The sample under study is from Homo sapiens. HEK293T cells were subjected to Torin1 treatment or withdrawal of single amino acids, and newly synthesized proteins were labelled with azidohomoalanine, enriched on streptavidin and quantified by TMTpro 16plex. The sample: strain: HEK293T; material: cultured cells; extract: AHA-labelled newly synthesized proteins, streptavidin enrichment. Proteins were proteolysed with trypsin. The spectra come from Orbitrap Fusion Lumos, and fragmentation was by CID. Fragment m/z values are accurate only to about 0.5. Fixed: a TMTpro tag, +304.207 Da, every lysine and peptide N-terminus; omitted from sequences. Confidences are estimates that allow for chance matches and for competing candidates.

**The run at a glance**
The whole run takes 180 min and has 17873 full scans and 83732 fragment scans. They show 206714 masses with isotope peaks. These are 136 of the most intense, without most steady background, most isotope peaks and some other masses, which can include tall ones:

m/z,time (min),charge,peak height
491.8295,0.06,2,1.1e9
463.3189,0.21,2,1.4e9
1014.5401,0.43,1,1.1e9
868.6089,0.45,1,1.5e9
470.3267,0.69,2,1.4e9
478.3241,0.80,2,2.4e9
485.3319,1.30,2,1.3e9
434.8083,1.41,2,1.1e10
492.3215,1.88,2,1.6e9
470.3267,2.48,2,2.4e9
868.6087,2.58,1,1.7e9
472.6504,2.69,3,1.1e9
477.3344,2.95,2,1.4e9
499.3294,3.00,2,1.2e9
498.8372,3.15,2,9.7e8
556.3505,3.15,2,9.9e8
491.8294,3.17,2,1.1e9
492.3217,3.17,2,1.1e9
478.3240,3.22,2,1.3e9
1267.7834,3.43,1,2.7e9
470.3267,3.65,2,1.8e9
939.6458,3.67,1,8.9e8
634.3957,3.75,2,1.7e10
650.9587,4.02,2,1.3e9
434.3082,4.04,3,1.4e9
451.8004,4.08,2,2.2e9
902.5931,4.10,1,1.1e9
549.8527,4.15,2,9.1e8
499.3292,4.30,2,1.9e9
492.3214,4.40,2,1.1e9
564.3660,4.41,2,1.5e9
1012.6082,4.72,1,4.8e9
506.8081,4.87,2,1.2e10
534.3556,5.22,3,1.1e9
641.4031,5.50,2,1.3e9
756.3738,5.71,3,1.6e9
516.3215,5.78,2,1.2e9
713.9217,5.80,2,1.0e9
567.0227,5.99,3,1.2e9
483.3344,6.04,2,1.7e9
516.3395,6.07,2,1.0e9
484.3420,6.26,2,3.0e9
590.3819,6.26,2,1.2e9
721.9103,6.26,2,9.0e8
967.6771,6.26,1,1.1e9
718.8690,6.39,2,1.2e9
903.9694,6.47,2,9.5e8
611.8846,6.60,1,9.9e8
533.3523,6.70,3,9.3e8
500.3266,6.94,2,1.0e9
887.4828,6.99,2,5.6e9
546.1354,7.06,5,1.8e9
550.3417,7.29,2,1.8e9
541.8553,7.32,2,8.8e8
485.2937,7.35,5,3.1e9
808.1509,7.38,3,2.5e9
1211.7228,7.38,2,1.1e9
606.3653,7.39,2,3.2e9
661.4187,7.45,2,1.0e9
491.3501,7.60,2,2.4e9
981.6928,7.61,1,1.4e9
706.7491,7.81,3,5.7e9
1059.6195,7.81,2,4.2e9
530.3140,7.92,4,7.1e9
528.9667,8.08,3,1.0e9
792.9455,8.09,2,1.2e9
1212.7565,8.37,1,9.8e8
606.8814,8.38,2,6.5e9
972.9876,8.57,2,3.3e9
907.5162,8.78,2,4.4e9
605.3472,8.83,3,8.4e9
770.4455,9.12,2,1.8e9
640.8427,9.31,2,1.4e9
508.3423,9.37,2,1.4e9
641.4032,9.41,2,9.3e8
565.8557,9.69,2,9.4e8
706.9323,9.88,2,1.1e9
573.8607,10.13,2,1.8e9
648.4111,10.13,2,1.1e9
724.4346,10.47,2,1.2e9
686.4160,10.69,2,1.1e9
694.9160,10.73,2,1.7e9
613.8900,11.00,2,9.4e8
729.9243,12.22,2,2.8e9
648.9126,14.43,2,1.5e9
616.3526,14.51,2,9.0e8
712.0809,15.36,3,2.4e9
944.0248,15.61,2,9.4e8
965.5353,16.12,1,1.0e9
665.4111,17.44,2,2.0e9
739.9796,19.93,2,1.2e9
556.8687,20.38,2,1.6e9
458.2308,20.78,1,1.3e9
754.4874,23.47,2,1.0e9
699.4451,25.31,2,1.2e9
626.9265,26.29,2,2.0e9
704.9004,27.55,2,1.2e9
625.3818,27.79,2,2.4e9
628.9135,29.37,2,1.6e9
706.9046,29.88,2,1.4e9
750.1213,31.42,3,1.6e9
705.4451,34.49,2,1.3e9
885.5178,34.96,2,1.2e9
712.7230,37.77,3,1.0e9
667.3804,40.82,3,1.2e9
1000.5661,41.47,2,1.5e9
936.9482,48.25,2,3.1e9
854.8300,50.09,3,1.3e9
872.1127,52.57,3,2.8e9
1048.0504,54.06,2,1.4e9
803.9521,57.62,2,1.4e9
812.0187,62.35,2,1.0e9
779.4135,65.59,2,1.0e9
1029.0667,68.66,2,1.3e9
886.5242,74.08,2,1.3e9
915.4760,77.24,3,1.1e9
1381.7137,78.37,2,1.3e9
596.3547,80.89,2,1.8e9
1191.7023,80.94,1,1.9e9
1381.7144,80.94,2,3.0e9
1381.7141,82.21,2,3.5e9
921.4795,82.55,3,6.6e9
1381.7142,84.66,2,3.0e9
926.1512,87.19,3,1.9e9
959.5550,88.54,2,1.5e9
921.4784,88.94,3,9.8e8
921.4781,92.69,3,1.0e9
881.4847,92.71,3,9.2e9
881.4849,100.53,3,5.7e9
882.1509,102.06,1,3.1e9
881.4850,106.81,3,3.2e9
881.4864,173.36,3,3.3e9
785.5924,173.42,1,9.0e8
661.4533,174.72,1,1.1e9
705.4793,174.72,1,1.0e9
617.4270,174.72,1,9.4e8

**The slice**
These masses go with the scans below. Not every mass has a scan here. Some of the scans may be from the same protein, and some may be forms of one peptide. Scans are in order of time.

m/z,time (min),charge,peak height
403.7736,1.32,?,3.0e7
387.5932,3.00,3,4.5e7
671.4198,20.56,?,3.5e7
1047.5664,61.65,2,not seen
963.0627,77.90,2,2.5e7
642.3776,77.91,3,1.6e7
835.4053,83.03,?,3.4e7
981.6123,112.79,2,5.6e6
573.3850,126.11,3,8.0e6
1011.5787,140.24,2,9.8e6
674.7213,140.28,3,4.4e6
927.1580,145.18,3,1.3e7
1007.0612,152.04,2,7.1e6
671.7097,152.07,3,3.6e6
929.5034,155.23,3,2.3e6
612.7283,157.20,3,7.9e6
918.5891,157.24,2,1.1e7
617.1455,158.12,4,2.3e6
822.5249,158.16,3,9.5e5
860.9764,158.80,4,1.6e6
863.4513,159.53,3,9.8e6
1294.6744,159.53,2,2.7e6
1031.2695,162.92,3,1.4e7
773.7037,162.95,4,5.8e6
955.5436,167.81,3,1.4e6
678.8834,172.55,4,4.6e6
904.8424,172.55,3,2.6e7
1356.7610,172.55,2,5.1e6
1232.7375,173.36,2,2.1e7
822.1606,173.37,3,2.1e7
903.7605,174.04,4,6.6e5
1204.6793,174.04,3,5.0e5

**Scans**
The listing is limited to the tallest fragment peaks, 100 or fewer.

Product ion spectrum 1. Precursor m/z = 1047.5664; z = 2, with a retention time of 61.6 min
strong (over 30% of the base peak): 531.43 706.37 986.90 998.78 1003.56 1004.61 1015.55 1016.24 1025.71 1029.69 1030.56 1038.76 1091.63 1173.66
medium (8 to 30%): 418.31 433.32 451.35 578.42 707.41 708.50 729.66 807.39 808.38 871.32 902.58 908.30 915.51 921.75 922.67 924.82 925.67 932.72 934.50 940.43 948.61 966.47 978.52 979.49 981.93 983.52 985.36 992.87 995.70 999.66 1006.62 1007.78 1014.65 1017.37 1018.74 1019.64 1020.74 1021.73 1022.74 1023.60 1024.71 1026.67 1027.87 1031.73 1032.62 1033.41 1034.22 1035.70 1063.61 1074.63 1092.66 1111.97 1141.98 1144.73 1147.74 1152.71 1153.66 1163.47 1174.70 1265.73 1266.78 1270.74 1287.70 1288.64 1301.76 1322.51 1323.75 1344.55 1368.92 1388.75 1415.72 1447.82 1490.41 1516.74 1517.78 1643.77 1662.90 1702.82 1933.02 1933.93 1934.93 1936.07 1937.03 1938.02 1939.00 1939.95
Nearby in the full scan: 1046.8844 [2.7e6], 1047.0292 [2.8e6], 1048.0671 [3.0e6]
Suggested sequence: SSVTNQGLPVTPTFWR (prob. 0.99)
Annotated peaks:
m/z 1003.56: y8
m/z 1091.63: b8
m/z 1004.61: y8 13C
m/z 1038.76: precursor-H2O^2
m/z 706.37: y5
m/z 1173.66: y10
m/z 807.39: y6
m/z 978.52: b7
m/z 1287.70: b10
m/z 1063.61: a8
m/z 1092.66: b8 13C
m/z 451.35: a2
m/z 1516.74: y13
m/z 1388.75: b11
m/z 1270.74: b10-NH3
m/z 1174.70: y10 13C
m/z 1415.72: y12
m/z 1288.64: b10 13C
m/z 578.42: b3
m/z 1074.63: b8-NH3
m/z 1517.78: y13 13C
m/z 808.38: y6 13C
m/z 708.50: y12^2
m/z 1702.82: y15
m/z 707.41: y5 13C
m/z 1301.76: y11
m/z 979.49: b7 13C

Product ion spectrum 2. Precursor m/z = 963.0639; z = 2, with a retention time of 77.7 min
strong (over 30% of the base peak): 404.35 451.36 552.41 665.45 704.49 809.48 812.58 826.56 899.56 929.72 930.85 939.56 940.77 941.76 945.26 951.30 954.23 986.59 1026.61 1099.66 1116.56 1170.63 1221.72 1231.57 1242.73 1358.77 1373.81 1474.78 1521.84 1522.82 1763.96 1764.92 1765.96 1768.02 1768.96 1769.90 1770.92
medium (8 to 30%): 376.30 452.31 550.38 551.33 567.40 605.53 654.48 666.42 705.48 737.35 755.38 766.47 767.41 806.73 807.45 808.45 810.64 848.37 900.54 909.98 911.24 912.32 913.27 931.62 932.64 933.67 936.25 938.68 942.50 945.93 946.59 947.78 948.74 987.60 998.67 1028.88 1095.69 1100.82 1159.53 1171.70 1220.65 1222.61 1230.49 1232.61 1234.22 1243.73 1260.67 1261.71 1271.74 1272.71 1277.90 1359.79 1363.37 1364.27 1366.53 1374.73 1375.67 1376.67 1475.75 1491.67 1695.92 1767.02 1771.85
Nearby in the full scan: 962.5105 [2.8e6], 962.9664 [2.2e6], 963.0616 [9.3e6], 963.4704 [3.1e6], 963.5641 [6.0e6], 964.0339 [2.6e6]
Suggested sequence: VYSTALSSFLTK (prob. 0.99)
Annotated peaks:
m/z 954.23: precursor-H2O^2
m/z 1521.84: y11
m/z 939.56: b6
m/z 986.59: y6
m/z 451.36: y1
m/z 552.41: y2
m/z 1358.77: y10
m/z 404.35: b1
m/z 899.56: y5
m/z 826.56: b5
m/z 1373.81: b10
m/z 1242.73: b9-H2O
m/z 665.45: y3
m/z 1522.82: y11 13C
m/z 1099.66: y7
m/z 1474.78: b11
m/z 1026.61: b7
m/z 1170.63: y8
m/z 812.58: y4
m/z 1271.74: y9
m/z 1260.67: b9
m/z 567.40: b2
m/z 1374.73: b10 13C
m/z 550.38: y7^2
m/z 808.45: b5-H2O
m/z 1095.69: b8-H2O
m/z 987.60: y6 13C
m/z 755.38: b4
m/z 376.30: a1
m/z 1359.79: y10 13C
m/z 1100.82: y7 13C
m/z 1475.75: b11 13C
m/z 1171.70: y8 13C
m/z 737.35: b4-H2O
m/z 900.54: y5 13C
m/z 1243.73: b9-H2O 13C
m/z 666.42: y3 13C
m/z 452.31: y1 13C
m/z 1272.71: y9 13C
m/z 1261.71: b9 13C
m/z 654.48: b3

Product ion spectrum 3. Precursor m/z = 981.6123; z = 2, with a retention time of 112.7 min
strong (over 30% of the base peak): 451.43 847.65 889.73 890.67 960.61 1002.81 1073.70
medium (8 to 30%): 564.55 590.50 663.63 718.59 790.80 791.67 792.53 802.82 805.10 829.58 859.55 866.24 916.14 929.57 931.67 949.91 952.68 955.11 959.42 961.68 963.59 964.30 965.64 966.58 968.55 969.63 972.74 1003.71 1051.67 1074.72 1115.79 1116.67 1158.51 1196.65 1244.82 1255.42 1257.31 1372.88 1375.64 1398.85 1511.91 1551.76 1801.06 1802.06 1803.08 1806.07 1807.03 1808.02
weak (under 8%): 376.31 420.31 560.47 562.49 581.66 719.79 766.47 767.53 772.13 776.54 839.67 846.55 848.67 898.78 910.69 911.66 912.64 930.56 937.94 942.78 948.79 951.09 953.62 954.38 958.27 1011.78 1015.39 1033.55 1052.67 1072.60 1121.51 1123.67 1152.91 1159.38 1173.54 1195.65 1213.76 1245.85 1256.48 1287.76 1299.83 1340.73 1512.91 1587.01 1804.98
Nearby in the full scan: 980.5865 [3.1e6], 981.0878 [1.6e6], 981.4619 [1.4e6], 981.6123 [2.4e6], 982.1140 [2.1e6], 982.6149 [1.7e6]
Suggested sequence: ATLQEILPEVLK (prob. 0.99)
Annotated peaks:
m/z 889.73: y5
m/z 1073.70: b7
m/z 960.61: b6
m/z 890.67: y5 13C
m/z 451.43: y1
m/z 847.65: b5
m/z 1002.81: y6
m/z 1074.72: b7 13C
m/z 961.68: b6 13C
m/z 1115.79: y7
m/z 1003.71: y6 13C
m/z 564.55: y2
m/z 718.59: b4
m/z 1244.82: y8
m/z 1511.91: b11
m/z 1116.67: y7 13C
m/z 1398.85: b10
m/z 663.63: y3
m/z 972.74: precursor-H2O^2
m/z 1372.88: y9
m/z 590.50: b3
m/z 829.58: b5-H2O
m/z 1245.85: y8 13C
m/z 1587.01: y11
m/z 848.67: b5 13C
m/z 562.49: a3
m/z 376.31: b1
m/z 1512.91: b11 13C
m/z 1299.83: b9
m/z 719.79: b4 13C
m/z 942.78: b6-H2O
m/z 1152.91: b8-H2O

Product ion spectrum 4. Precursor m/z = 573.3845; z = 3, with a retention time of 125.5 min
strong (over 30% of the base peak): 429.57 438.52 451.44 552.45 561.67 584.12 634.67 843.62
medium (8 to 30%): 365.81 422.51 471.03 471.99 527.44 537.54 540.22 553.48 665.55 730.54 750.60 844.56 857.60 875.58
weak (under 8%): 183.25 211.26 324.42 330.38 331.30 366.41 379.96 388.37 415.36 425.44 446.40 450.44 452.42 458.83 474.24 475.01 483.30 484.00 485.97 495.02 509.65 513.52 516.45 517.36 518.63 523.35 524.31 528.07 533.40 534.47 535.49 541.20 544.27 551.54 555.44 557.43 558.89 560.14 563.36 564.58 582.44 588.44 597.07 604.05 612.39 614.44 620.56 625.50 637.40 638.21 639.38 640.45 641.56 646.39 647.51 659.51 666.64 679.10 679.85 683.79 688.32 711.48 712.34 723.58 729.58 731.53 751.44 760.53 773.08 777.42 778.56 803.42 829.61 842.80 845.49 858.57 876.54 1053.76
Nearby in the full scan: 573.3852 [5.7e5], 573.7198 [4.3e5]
Suggested sequence: LLGAALPLLTK (prob. 0.99)
Annotated peaks:
m/z 634.67: b10^2
m/z 843.62: b6
m/z 451.44: y1
m/z 552.45: y2
m/z 438.52: y5^2
m/z 429.57: y5-H2O^2
m/z 584.12: b9^2
m/z 471.03: b7^2
m/z 422.51: b6^2
m/z 527.44: b8^2
m/z 730.54: b5
m/z 844.56: b6 13C
m/z 857.60: y5-H2O
m/z 875.58: y5
m/z 665.55: y3
m/z 365.81: b5^2
m/z 553.48: y2 13C
m/z 452.42: y1 13C
m/z 731.53: b5 13C
m/z 1053.76: b8
m/z 495.02: y6^2
m/z 659.51: b4
m/z 876.54: y5 13C
m/z 666.64: y3 13C
m/z 588.44: b3

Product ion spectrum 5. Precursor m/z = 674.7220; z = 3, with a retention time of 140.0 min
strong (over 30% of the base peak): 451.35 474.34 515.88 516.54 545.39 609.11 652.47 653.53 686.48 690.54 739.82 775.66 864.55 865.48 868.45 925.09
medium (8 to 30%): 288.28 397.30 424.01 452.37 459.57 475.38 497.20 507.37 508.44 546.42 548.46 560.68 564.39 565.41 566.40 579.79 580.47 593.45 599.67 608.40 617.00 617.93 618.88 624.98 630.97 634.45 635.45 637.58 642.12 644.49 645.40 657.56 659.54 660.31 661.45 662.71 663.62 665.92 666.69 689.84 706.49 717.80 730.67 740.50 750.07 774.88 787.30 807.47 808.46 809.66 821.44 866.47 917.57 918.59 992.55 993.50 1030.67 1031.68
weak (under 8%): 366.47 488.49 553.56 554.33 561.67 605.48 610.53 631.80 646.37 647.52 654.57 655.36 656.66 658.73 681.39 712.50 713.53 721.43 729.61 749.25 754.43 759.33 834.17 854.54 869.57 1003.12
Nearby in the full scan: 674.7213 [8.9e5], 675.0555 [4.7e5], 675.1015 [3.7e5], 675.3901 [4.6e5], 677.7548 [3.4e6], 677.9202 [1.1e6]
Suggested sequence: FLSPPALQGYVAWLR (prob. 0.99)
Annotated peaks:
m/z 739.82: b11^2
m/z 652.47: b3
m/z 474.34: y3
m/z 864.55: y7
m/z 868.45: b13^2
m/z 545.39: y4
m/z 653.53: b3 13C
m/z 515.88: b7^2
m/z 608.40: b9^2
m/z 634.45: b3-H2O
m/z 644.49: y5
m/z 475.38: y3 13C
m/z 917.57: b6
m/z 565.41: b2
m/z 546.42: y4 13C
m/z 992.55: y8
m/z 807.47: y6
m/z 635.45: b3-H2O 13C
m/z 288.28: y2
m/z 637.58: y11^2
m/z 1030.67: b7
m/z 553.56: y9^2
m/z 729.61: y13^2

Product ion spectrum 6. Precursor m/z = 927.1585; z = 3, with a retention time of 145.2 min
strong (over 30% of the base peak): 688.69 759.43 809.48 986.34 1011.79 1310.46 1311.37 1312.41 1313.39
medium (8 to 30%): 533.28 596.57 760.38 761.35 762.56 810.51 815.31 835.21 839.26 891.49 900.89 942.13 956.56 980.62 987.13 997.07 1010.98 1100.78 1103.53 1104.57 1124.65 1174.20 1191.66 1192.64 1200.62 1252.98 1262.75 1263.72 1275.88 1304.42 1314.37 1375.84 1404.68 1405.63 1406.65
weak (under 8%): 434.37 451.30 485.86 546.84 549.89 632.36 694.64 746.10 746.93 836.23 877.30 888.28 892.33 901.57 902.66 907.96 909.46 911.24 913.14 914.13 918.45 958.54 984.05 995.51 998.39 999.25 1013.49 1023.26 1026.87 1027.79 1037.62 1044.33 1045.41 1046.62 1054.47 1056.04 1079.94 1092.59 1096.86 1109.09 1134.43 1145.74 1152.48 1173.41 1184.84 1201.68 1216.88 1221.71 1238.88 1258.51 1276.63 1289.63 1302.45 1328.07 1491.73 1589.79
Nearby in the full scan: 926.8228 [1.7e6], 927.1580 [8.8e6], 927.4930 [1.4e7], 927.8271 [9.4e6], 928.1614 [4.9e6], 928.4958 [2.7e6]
Suggested sequence: EFLDFFWDIAKPEQETR (prob. 0.99)
Annotated peaks:
m/z 759.43: y6 or b9^2
m/z 688.69: y9^2
m/z 809.48: b4
m/z 986.34: y13^2
m/z 1010.98: b11^2
m/z 810.51: b4 13C
m/z 1404.68: b8
m/z 839.26: y11^2
m/z 1252.98: b15^2
m/z 1191.66: y7
m/z 956.56: b5
m/z 1103.53: b6
m/z 1192.64: y7 13C
m/z 1262.75: y8
m/z 1263.72: y8 13C
m/z 596.57: y7^2
m/z 533.28: y4
m/z 1375.84: y9
m/z 746.10: y10^2
m/z 1289.63: b7
m/z 434.37: b1

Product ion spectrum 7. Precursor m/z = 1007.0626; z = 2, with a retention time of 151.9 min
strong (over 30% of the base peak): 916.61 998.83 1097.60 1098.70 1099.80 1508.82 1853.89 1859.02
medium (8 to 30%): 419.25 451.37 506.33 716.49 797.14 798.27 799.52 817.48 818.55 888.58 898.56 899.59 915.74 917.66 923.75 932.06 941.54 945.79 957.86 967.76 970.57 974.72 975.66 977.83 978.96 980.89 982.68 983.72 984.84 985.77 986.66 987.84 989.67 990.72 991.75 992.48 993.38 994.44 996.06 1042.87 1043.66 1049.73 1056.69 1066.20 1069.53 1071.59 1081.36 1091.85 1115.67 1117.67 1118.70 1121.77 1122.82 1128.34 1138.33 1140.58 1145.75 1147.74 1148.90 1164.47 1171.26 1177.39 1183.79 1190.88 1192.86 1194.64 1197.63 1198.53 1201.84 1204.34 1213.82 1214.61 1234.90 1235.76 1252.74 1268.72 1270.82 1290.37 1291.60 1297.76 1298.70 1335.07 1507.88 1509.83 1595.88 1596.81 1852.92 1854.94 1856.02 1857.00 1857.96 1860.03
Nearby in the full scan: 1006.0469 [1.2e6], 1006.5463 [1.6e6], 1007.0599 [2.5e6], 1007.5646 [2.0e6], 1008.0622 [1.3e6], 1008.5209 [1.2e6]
Suggested sequence: NSPLTVPMFLSLFSR (prob. 0.90)
Annotated peaks:
m/z 1097.60: y9
m/z 916.61: b6
m/z 898.56: b6-H2O
m/z 506.33: b2
m/z 817.48: b5
m/z 419.25: b1
m/z 1291.60: b9
m/z 1507.88: y13
m/z 716.49: b4
m/z 799.52: b5-H2O
m/z 1297.76: y11
m/z 888.58: a6

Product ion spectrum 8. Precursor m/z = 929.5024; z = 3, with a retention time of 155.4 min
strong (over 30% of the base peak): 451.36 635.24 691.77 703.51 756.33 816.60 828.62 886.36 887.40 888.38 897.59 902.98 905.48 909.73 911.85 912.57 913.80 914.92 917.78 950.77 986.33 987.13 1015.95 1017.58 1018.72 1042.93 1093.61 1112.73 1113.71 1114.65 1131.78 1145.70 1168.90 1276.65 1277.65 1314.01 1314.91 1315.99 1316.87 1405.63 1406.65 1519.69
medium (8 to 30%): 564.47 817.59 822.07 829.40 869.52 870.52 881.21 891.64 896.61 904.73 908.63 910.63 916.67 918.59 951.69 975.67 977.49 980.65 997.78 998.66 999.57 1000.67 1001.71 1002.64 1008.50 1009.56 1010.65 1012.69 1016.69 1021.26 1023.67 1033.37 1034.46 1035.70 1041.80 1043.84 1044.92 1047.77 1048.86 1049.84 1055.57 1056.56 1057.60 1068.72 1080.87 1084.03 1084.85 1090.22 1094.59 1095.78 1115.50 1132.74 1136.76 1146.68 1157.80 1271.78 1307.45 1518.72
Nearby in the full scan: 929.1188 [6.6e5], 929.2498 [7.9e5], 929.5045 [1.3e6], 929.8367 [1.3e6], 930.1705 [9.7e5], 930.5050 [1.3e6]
Suggested sequence: LVSIVDSLHLEMEEALTEQVAR (prob. 0.99)
Annotated peaks:
m/z 756.33: b11^2
m/z 986.33: b15^2 or y17^2
m/z 635.24: b9^2
m/z 950.77: b14^2
m/z 691.77: b10^2
m/z 886.36: b13^2
m/z 816.60: y7 or b5
m/z 1042.93: b16^2
m/z 1405.63: y12
m/z 1276.65: y11
m/z 1145.70: y10
m/z 1131.78: b8
m/z 703.51: y6 or y12^2
m/z 1277.65: y11 13C
m/z 828.62: y14^2
m/z 1018.72: b7
m/z 869.52: y8-H2O
m/z 1146.68: y10 13C
m/z 999.57: y9-NH3
m/z 1016.69: y9
m/z 1132.74: b8 13C
m/z 1035.70: y18^2
m/z 1518.72: y13
m/z 1157.80: b18^2

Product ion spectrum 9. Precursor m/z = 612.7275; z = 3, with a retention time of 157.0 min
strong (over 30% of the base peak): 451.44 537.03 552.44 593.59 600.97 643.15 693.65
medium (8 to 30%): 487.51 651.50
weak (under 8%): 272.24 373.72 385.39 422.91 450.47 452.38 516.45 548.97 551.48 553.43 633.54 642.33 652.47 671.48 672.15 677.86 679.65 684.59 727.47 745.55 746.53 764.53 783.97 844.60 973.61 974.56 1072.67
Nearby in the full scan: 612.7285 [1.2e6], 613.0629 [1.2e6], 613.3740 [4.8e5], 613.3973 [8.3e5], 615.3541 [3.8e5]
Suggested sequence: VLDLVEVLVTK (prob. 0.99)
Annotated peaks:
m/z 693.65: b10^2
m/z 643.15: b9^2
m/z 593.59: b8^2
m/z 451.44: y1
m/z 537.03: b7^2
m/z 552.44: y2
m/z 651.50: y3
m/z 487.51: b6^2
m/z 727.47: b4-H2O
m/z 452.38: y1 13C
m/z 553.43: y2 13C
m/z 973.61: b6
m/z 633.54: y3-H2O
m/z 422.91: b5^2
m/z 684.59: b10-H2O^2
m/z 764.53: y4
m/z 652.47: y3 13C
m/z 1072.67: b7
m/z 745.55: b4
m/z 844.60: b5
m/z 974.56: b6 13C

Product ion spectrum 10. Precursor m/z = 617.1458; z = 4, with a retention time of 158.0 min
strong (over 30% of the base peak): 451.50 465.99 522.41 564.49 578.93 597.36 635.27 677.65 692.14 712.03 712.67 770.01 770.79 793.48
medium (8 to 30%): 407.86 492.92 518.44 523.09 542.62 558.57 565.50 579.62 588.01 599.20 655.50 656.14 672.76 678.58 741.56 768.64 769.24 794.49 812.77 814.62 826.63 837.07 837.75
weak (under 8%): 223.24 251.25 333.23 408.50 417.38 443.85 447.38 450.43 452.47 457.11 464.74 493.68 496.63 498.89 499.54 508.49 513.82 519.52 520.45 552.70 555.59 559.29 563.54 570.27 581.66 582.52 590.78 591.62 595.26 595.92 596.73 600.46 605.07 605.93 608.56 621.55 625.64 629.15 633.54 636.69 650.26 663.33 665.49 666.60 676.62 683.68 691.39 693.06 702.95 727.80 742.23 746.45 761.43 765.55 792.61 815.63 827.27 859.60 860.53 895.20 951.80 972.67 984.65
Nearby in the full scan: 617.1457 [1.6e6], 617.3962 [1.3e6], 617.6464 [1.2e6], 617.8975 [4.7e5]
Suggested sequence: AAAFQHLLLLVGIHLLK (prob. 0.99)
Annotated peaks:
m/z 597.36: b14^3
m/z 564.49: y2
m/z 465.99: b6^2
m/z 522.41: b7^2
m/z 712.03: y10^2
m/z 451.50: y1
m/z 770.01: b12^2
m/z 578.93: b8^2
m/z 677.65: y3
m/z 793.48: b5
m/z 692.14: b10^2
m/z 599.20: y8^2
m/z 768.64: y11^2
m/z 655.50: y9^2
m/z 558.57: y12^3
m/z 407.86: y4^2
m/z 542.62: y7^2
m/z 518.44: b3
m/z 741.56: b11^2
m/z 837.07: y12^2
m/z 672.76: b16^3
m/z 814.62: y4
m/z 565.50: y2 13C
m/z 826.63: b13^2
m/z 678.58: y3 13C
m/z 492.92: y6^2
m/z 794.49: b5 13C
m/z 665.49: b4
m/z 452.47: y1 13C
m/z 895.20: b14^2
m/z 815.63: y4 13C
m/z 984.65: y6
m/z 666.60: b4 13C
m/z 951.80: b15^2
m/z 447.38: b2
m/z 519.52: b3 13C

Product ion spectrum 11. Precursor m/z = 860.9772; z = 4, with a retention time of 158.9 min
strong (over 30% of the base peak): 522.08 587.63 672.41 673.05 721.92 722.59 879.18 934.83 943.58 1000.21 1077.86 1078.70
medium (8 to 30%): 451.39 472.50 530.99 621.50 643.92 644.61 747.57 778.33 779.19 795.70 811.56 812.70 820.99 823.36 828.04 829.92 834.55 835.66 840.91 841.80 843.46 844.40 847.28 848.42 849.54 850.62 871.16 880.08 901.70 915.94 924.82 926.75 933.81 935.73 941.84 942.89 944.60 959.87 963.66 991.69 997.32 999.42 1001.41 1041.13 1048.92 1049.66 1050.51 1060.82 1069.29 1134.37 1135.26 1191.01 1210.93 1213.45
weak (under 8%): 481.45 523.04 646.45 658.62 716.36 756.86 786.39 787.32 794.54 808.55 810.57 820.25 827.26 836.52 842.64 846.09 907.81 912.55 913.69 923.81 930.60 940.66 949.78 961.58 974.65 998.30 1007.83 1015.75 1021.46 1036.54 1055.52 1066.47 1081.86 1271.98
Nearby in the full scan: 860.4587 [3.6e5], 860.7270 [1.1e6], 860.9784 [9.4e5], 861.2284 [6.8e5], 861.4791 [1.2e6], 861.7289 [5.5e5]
Suggested sequence: LTLDLTVLLGVLQGQQQSLQQGAHSTGSSR as its M+1 isotope (prob. 0.95)
Annotated peaks:
m/z 1077.86: y21^2
m/z 879.18: y17^2
m/z 934.83: b15^2
m/z 722.59: y14^2
m/z 942.89: y18^2
m/z 999.42: y19^2 or b16^2
m/z 1134.37: y22^2
m/z 1191.01: y23^2
m/z 747.57: b4
m/z 1060.82: b7
m/z 786.39: y15^2
m/z 961.58: b6

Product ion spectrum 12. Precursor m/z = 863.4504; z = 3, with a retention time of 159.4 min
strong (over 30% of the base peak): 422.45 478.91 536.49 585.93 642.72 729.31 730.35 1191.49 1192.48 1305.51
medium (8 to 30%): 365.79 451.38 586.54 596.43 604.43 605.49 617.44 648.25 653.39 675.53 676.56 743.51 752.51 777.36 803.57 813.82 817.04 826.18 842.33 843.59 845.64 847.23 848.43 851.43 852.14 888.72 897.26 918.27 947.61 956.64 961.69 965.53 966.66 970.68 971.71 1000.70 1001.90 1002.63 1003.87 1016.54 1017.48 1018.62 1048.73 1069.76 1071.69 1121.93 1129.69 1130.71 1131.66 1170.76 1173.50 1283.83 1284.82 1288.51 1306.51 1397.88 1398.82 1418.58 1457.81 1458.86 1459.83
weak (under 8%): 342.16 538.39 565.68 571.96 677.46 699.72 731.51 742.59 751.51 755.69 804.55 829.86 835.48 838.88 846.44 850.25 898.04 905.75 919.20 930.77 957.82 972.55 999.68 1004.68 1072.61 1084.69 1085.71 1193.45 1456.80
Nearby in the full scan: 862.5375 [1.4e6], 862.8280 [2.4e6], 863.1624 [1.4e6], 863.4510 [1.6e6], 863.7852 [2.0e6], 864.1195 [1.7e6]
Suggested sequence: ALQLILDVLNPETSEDENDR (prob. 0.99)
Annotated peaks:
m/z 1191.49: y10
m/z 585.93: b8^2
m/z 730.35: b4
m/z 422.45: b5^2
m/z 642.72: b9^2
m/z 1305.51: y11
m/z 536.49: b7^2
m/z 478.91: b6^2
m/z 1192.48: y10 13C
m/z 1397.88: b10
m/z 843.59: b5
m/z 596.43: y10^2
m/z 777.36: y6
m/z 1398.82: b10 13C
m/z 617.44: b3
m/z 956.64: b6
m/z 1306.51: y11 13C
m/z 648.25: y5
m/z 1283.83: b9
m/z 1071.69: b7
m/z 1170.76: b8
m/z 965.53: y8
m/z 653.39: y11^2
m/z 1288.51: y11-NH3
m/z 1418.58: y12
m/z 803.57: b12-H2O^2
m/z 966.66: y8 13C
m/z 1173.50: y10-H2O
m/z 817.04: y14^2
m/z 1284.82: b9 13C
m/z 957.82: b6 13C
m/z 1072.61: b7 13C
m/z 731.51: b4 13C

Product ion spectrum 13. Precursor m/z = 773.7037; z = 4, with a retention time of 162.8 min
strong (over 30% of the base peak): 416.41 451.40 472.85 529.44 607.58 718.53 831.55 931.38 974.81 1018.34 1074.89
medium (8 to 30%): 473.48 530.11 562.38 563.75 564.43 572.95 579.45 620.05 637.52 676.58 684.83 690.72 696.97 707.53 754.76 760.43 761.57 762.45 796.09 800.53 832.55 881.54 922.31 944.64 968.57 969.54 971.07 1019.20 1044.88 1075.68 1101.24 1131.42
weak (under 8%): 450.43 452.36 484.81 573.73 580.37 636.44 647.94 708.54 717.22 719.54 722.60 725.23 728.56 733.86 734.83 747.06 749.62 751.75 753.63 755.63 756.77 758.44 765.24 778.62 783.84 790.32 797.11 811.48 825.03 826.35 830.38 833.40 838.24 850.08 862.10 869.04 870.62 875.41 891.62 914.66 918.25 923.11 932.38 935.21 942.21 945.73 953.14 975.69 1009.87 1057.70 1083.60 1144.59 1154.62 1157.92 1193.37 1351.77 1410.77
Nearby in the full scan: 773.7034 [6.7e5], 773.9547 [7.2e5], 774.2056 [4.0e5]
Suggested sequence: ADLNIILSSPEQLELFLLAQQK (prob. 0.99)
Annotated peaks:
m/z 931.38: y13^2
m/z 1018.34: y15^2
m/z 472.85: b6^2
m/z 451.40: y1
m/z 974.81: y14^2
m/z 529.44: b7^2
m/z 831.55: b5
m/z 1074.89: y16^2
m/z 416.41: b5^2
m/z 718.53: b4
m/z 579.45: y2
m/z 572.95: b8^2
m/z 707.53: y3
m/z 1044.88: b16^2
m/z 944.64: b6
m/z 1131.42: y17^2
m/z 832.55: b5 13C
m/z 971.07: b15^2
m/z 922.31: y13-H2O^2
m/z 1101.24: b17^2
m/z 562.38: y2-NH3
m/z 719.54: b4 13C
m/z 850.08: b13^2
m/z 945.73: b6 13C
m/z 452.36: y1 13C
m/z 914.66: b14^2
m/z 891.62: y5
m/z 1193.37: b19^2
m/z 708.54: y3 13C
m/z 778.62: y4
m/z 580.37: y2 13C
m/z 1057.70: b7

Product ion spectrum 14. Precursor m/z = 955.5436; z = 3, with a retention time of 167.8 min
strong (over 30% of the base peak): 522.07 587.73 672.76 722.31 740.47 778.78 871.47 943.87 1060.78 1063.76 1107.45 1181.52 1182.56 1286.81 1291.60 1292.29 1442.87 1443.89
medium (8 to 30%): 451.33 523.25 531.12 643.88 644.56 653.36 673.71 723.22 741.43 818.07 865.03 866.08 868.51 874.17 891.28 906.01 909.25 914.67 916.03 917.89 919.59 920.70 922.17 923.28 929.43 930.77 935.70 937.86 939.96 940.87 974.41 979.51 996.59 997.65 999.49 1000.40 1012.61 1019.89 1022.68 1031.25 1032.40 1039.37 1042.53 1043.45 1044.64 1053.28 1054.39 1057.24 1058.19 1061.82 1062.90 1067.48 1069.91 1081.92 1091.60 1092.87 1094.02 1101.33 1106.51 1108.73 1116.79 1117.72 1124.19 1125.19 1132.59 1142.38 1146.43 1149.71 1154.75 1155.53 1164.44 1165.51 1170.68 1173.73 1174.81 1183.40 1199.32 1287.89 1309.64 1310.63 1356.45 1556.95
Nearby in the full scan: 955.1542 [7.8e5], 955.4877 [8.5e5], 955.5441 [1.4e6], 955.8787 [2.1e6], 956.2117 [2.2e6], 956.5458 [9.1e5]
Suggested sequence: LTLDLTVLLGVLQGQQQSLQQGAH (prob. 0.99)
Annotated peaks:
m/z 1181.52: y11
m/z 1182.56: y11 13C
m/z 871.47: b14^2
m/z 740.47: y7
m/z 1286.81: b9
m/z 1060.78: b7
m/z 1442.87: b11
m/z 1291.60: b21^2
m/z 778.78: b12^2
m/z 1287.89: b9 13C
m/z 1173.73: b8 or y22^2
m/z 1061.82: b7 13C
m/z 996.59: y9
m/z 868.51: y8
m/z 741.43: y7 13C
m/z 1309.64: y12
m/z 653.36: y6
m/z 1106.51: y10-H2O or b18^2

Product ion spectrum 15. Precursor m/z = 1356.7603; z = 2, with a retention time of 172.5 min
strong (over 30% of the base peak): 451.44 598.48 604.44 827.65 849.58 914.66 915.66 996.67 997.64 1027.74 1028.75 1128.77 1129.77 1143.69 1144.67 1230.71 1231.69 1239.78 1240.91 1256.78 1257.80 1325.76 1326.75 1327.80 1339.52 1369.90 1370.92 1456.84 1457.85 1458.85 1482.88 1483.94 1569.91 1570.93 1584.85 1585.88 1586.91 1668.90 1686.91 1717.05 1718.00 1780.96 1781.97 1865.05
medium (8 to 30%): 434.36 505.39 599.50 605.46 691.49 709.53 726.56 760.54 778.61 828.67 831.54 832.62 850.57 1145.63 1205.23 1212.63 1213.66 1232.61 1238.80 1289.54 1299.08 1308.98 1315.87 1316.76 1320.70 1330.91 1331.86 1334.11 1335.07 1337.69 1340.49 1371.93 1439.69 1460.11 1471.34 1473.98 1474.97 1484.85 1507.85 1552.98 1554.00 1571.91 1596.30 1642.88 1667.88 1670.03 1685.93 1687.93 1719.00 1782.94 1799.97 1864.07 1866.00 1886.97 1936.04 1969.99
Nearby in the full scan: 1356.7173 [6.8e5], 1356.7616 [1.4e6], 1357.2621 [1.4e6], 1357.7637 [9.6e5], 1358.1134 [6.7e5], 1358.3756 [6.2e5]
Suggested sequence: EAVSSAFFSLLQTLSTQFK (prob. 0.99)
Annotated peaks:
m/z 914.66: y5
m/z 1325.76: b10-H2O
m/z 1456.84: b11
m/z 1128.77: y7
m/z 1143.69: b8
m/z 1256.78: y8
m/z 996.67: b7
m/z 1569.91: y11
m/z 1129.77: y7 13C
m/z 915.66: y5 13C
m/z 1584.85: b12
m/z 849.58: b6
m/z 997.64: b7 13C
m/z 598.48: y2
m/z 1027.74: y6
m/z 1369.90: y9
m/z 604.44: b3
m/z 1230.71: b9
m/z 1370.92: y9 13C
m/z 1717.05: y12
m/z 827.65: y4
m/z 1028.75: y6 13C
m/z 451.44: y1
m/z 1482.88: y10
m/z 850.57: b6 13C
m/z 505.39: b2
m/z 1212.63: b9-H2O
m/z 831.54: b6-H2O
m/z 726.56: y3
m/z 434.36: b1
m/z 1685.93: b13
m/z 691.49: b4
m/z 778.61: b5
m/z 828.67: y4 13C
m/z 1864.07: y13
m/z 599.50: y2 13C
m/z 1552.98: y11-NH3
m/z 760.54: b5-H2O
m/z 605.46: b3 13C
m/z 832.62: b6-H2O 13C
m/z 709.53: y3-NH3
m/z 1554.00: y11-NH3 13C
m/z 1238.80: y8-H2O

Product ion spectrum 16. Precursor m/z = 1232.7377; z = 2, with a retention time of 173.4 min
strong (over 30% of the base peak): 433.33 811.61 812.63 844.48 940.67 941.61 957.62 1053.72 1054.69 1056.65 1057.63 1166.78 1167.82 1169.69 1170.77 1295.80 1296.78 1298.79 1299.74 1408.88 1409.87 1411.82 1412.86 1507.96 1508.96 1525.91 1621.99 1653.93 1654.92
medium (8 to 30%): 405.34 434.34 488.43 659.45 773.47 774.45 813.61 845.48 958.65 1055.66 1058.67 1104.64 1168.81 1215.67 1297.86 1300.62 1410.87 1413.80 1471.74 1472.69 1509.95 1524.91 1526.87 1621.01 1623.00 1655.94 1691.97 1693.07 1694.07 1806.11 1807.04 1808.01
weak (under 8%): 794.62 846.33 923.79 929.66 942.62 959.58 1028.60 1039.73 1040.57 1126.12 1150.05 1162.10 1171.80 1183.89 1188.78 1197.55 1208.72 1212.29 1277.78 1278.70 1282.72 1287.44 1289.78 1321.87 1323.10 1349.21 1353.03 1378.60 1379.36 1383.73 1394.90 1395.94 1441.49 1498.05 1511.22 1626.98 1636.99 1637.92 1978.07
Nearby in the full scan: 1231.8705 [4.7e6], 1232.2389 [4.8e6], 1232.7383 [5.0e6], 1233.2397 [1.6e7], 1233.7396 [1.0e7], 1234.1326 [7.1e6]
Suggested sequence: QPENALVLELLEPLLSIIR (prob. 0.99)
Annotated peaks:
m/z 811.61: y7
m/z 433.33: b1
m/z 1056.65: b7
m/z 940.67: y8
m/z 1408.88: y12
m/z 1057.63: b7 13C
m/z 957.62: b6
m/z 1653.93: b12
m/z 1166.78: y10
m/z 1298.79: b9
m/z 941.61: y8 13C
m/z 1295.80: y11
m/z 1411.82: b10
m/z 1507.96: y13
m/z 1169.69: b8
m/z 1053.72: y9
m/z 844.48: b5
m/z 958.65: b6 13C
m/z 1524.91: b11
m/z 773.47: b4
m/z 845.48: b5 13C
m/z 434.34: b1 13C
m/z 1621.01: y14
m/z 405.34: a1
m/z 659.45: b3
m/z 1691.97: y15
m/z 774.45: b4 13C
m/z 1806.11: y16
m/z 488.43: y4
m/z 1637.92: b12-NH3 13C
m/z 1395.94: b10-NH3 13C
m/z 1394.90: b10-NH3
m/z 1636.99: b12-NH3
m/z 1039.73: b7-NH3
m/z 1277.78: y11-H2O
m/z 794.62: y7-NH3
m/z 929.66: a6
m/z 1028.60: a7

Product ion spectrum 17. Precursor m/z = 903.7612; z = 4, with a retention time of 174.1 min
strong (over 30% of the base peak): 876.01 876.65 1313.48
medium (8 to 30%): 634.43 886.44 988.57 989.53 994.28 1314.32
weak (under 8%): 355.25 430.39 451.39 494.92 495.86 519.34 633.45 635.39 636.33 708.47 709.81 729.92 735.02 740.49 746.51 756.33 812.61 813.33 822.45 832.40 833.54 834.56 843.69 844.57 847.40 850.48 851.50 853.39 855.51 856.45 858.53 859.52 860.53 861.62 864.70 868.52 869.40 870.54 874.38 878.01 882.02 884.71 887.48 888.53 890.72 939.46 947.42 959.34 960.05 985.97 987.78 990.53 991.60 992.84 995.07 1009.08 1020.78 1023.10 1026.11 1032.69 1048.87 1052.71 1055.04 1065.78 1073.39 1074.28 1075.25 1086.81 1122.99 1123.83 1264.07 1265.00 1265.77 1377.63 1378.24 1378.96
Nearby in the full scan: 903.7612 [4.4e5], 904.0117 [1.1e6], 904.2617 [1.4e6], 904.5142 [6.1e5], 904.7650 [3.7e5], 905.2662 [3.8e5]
Suggested sequence: TIDPQEPPWVEVLVEILLALLAQPSHLMR (prob. 0.90)
Annotated peaks:
m/z 988.57: b6
m/z 989.53: b6 13C
m/z 634.43: b3
m/z 868.52: y7
m/z 635.39: b3 13C
m/z 1073.39: y19^2
m/z 869.40: y7 13C
m/z 859.52: b5
m/z 850.48: y7-H2O
m/z 1377.63: y24^2

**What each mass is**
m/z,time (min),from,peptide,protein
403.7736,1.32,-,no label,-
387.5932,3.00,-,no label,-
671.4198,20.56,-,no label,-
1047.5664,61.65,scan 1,SSVTNQGLPVTPTFWR,MYBBP1A
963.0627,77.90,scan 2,VYSTALSSFLTK,MYBBP1A
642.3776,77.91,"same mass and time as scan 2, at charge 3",VYSTALSSFLTK,MYBBP1A
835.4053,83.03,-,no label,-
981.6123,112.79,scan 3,ATLQEILPEVLK,MYBBP1A
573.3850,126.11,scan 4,LLGAALPLLTK,MYBBP1A
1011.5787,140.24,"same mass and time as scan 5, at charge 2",FLSPPALQGYVAWLR,MYBBP1A
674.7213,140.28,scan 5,FLSPPALQGYVAWLR,MYBBP1A
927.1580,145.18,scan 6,EFLDFFWDIAKPEQETR,MYBBP1A
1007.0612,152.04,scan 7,NSPLTVPMFLSLFSR,MYBBP1A
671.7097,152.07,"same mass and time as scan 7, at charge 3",NSPLTVPMFLSLFSR,MYBBP1A
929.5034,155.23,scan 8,LVSIVDSLHLEMEEALTEQVAR,MYBBP1A
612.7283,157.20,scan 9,VLDLVEVLVTK,MYBBP1A
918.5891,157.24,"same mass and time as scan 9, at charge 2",VLDLVEVLVTK,MYBBP1A
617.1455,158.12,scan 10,AAAFQHLLLLVGIHLLK,MYBBP1A
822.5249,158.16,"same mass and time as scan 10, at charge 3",AAAFQHLLLLVGIHLLK,MYBBP1A
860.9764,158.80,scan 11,LTLDLTVLLGVLQGQQQSLQQGAHSTGSSR as its M+1 isotope,MYBBP1A
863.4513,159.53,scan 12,ALQLILDVLNPETSEDENDR,MYBBP1A
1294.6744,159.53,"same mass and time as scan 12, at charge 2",ALQLILDVLNPETSEDENDR,MYBBP1A
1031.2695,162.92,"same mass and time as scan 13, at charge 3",ADLNIILSSPEQLELFLLAQQK,MYBBP1A
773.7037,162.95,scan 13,ADLNIILSSPEQLELFLLAQQK,MYBBP1A
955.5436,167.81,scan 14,LTLDLTVLLGVLQGQQQSLQQGAH,MYBBP1A
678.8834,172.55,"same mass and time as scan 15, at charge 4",EAVSSAFFSLLQTLSTQFK,MYBBP1A
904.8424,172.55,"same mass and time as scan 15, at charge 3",EAVSSAFFSLLQTLSTQFK,MYBBP1A
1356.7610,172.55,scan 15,EAVSSAFFSLLQTLSTQFK,MYBBP1A
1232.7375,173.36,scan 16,QPENALVLELLEPLLSIIR,MYBBP1A
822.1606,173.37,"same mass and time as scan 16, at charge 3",QPENALVLELLEPLLSIIR,MYBBP1A
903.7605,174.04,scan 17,TIDPQEPPWVEVLVEILLALLAQPSHLMR,MYBBP1A
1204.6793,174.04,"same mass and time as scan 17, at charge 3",TIDPQEPPWVEVLVEILLALLAQPSHLMR,MYBBP1A

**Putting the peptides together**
- Scans 1, 2, 3, 4, 5, 6, 7, 8, 9, 10, 11, 12, 13, 14, 15, 16 and 17: 17 peptides of Myb-binding protein 1A (MYBBP1A, Q9BQG0). These scans cover residues 34-50, 191-224, 308-318, 378-393, 397-411, 456-477, 511-529, 592-608, 639-667, 685-704, 828-857, 977-988, 990-1004 and 1101-1130 of its 1328 residues.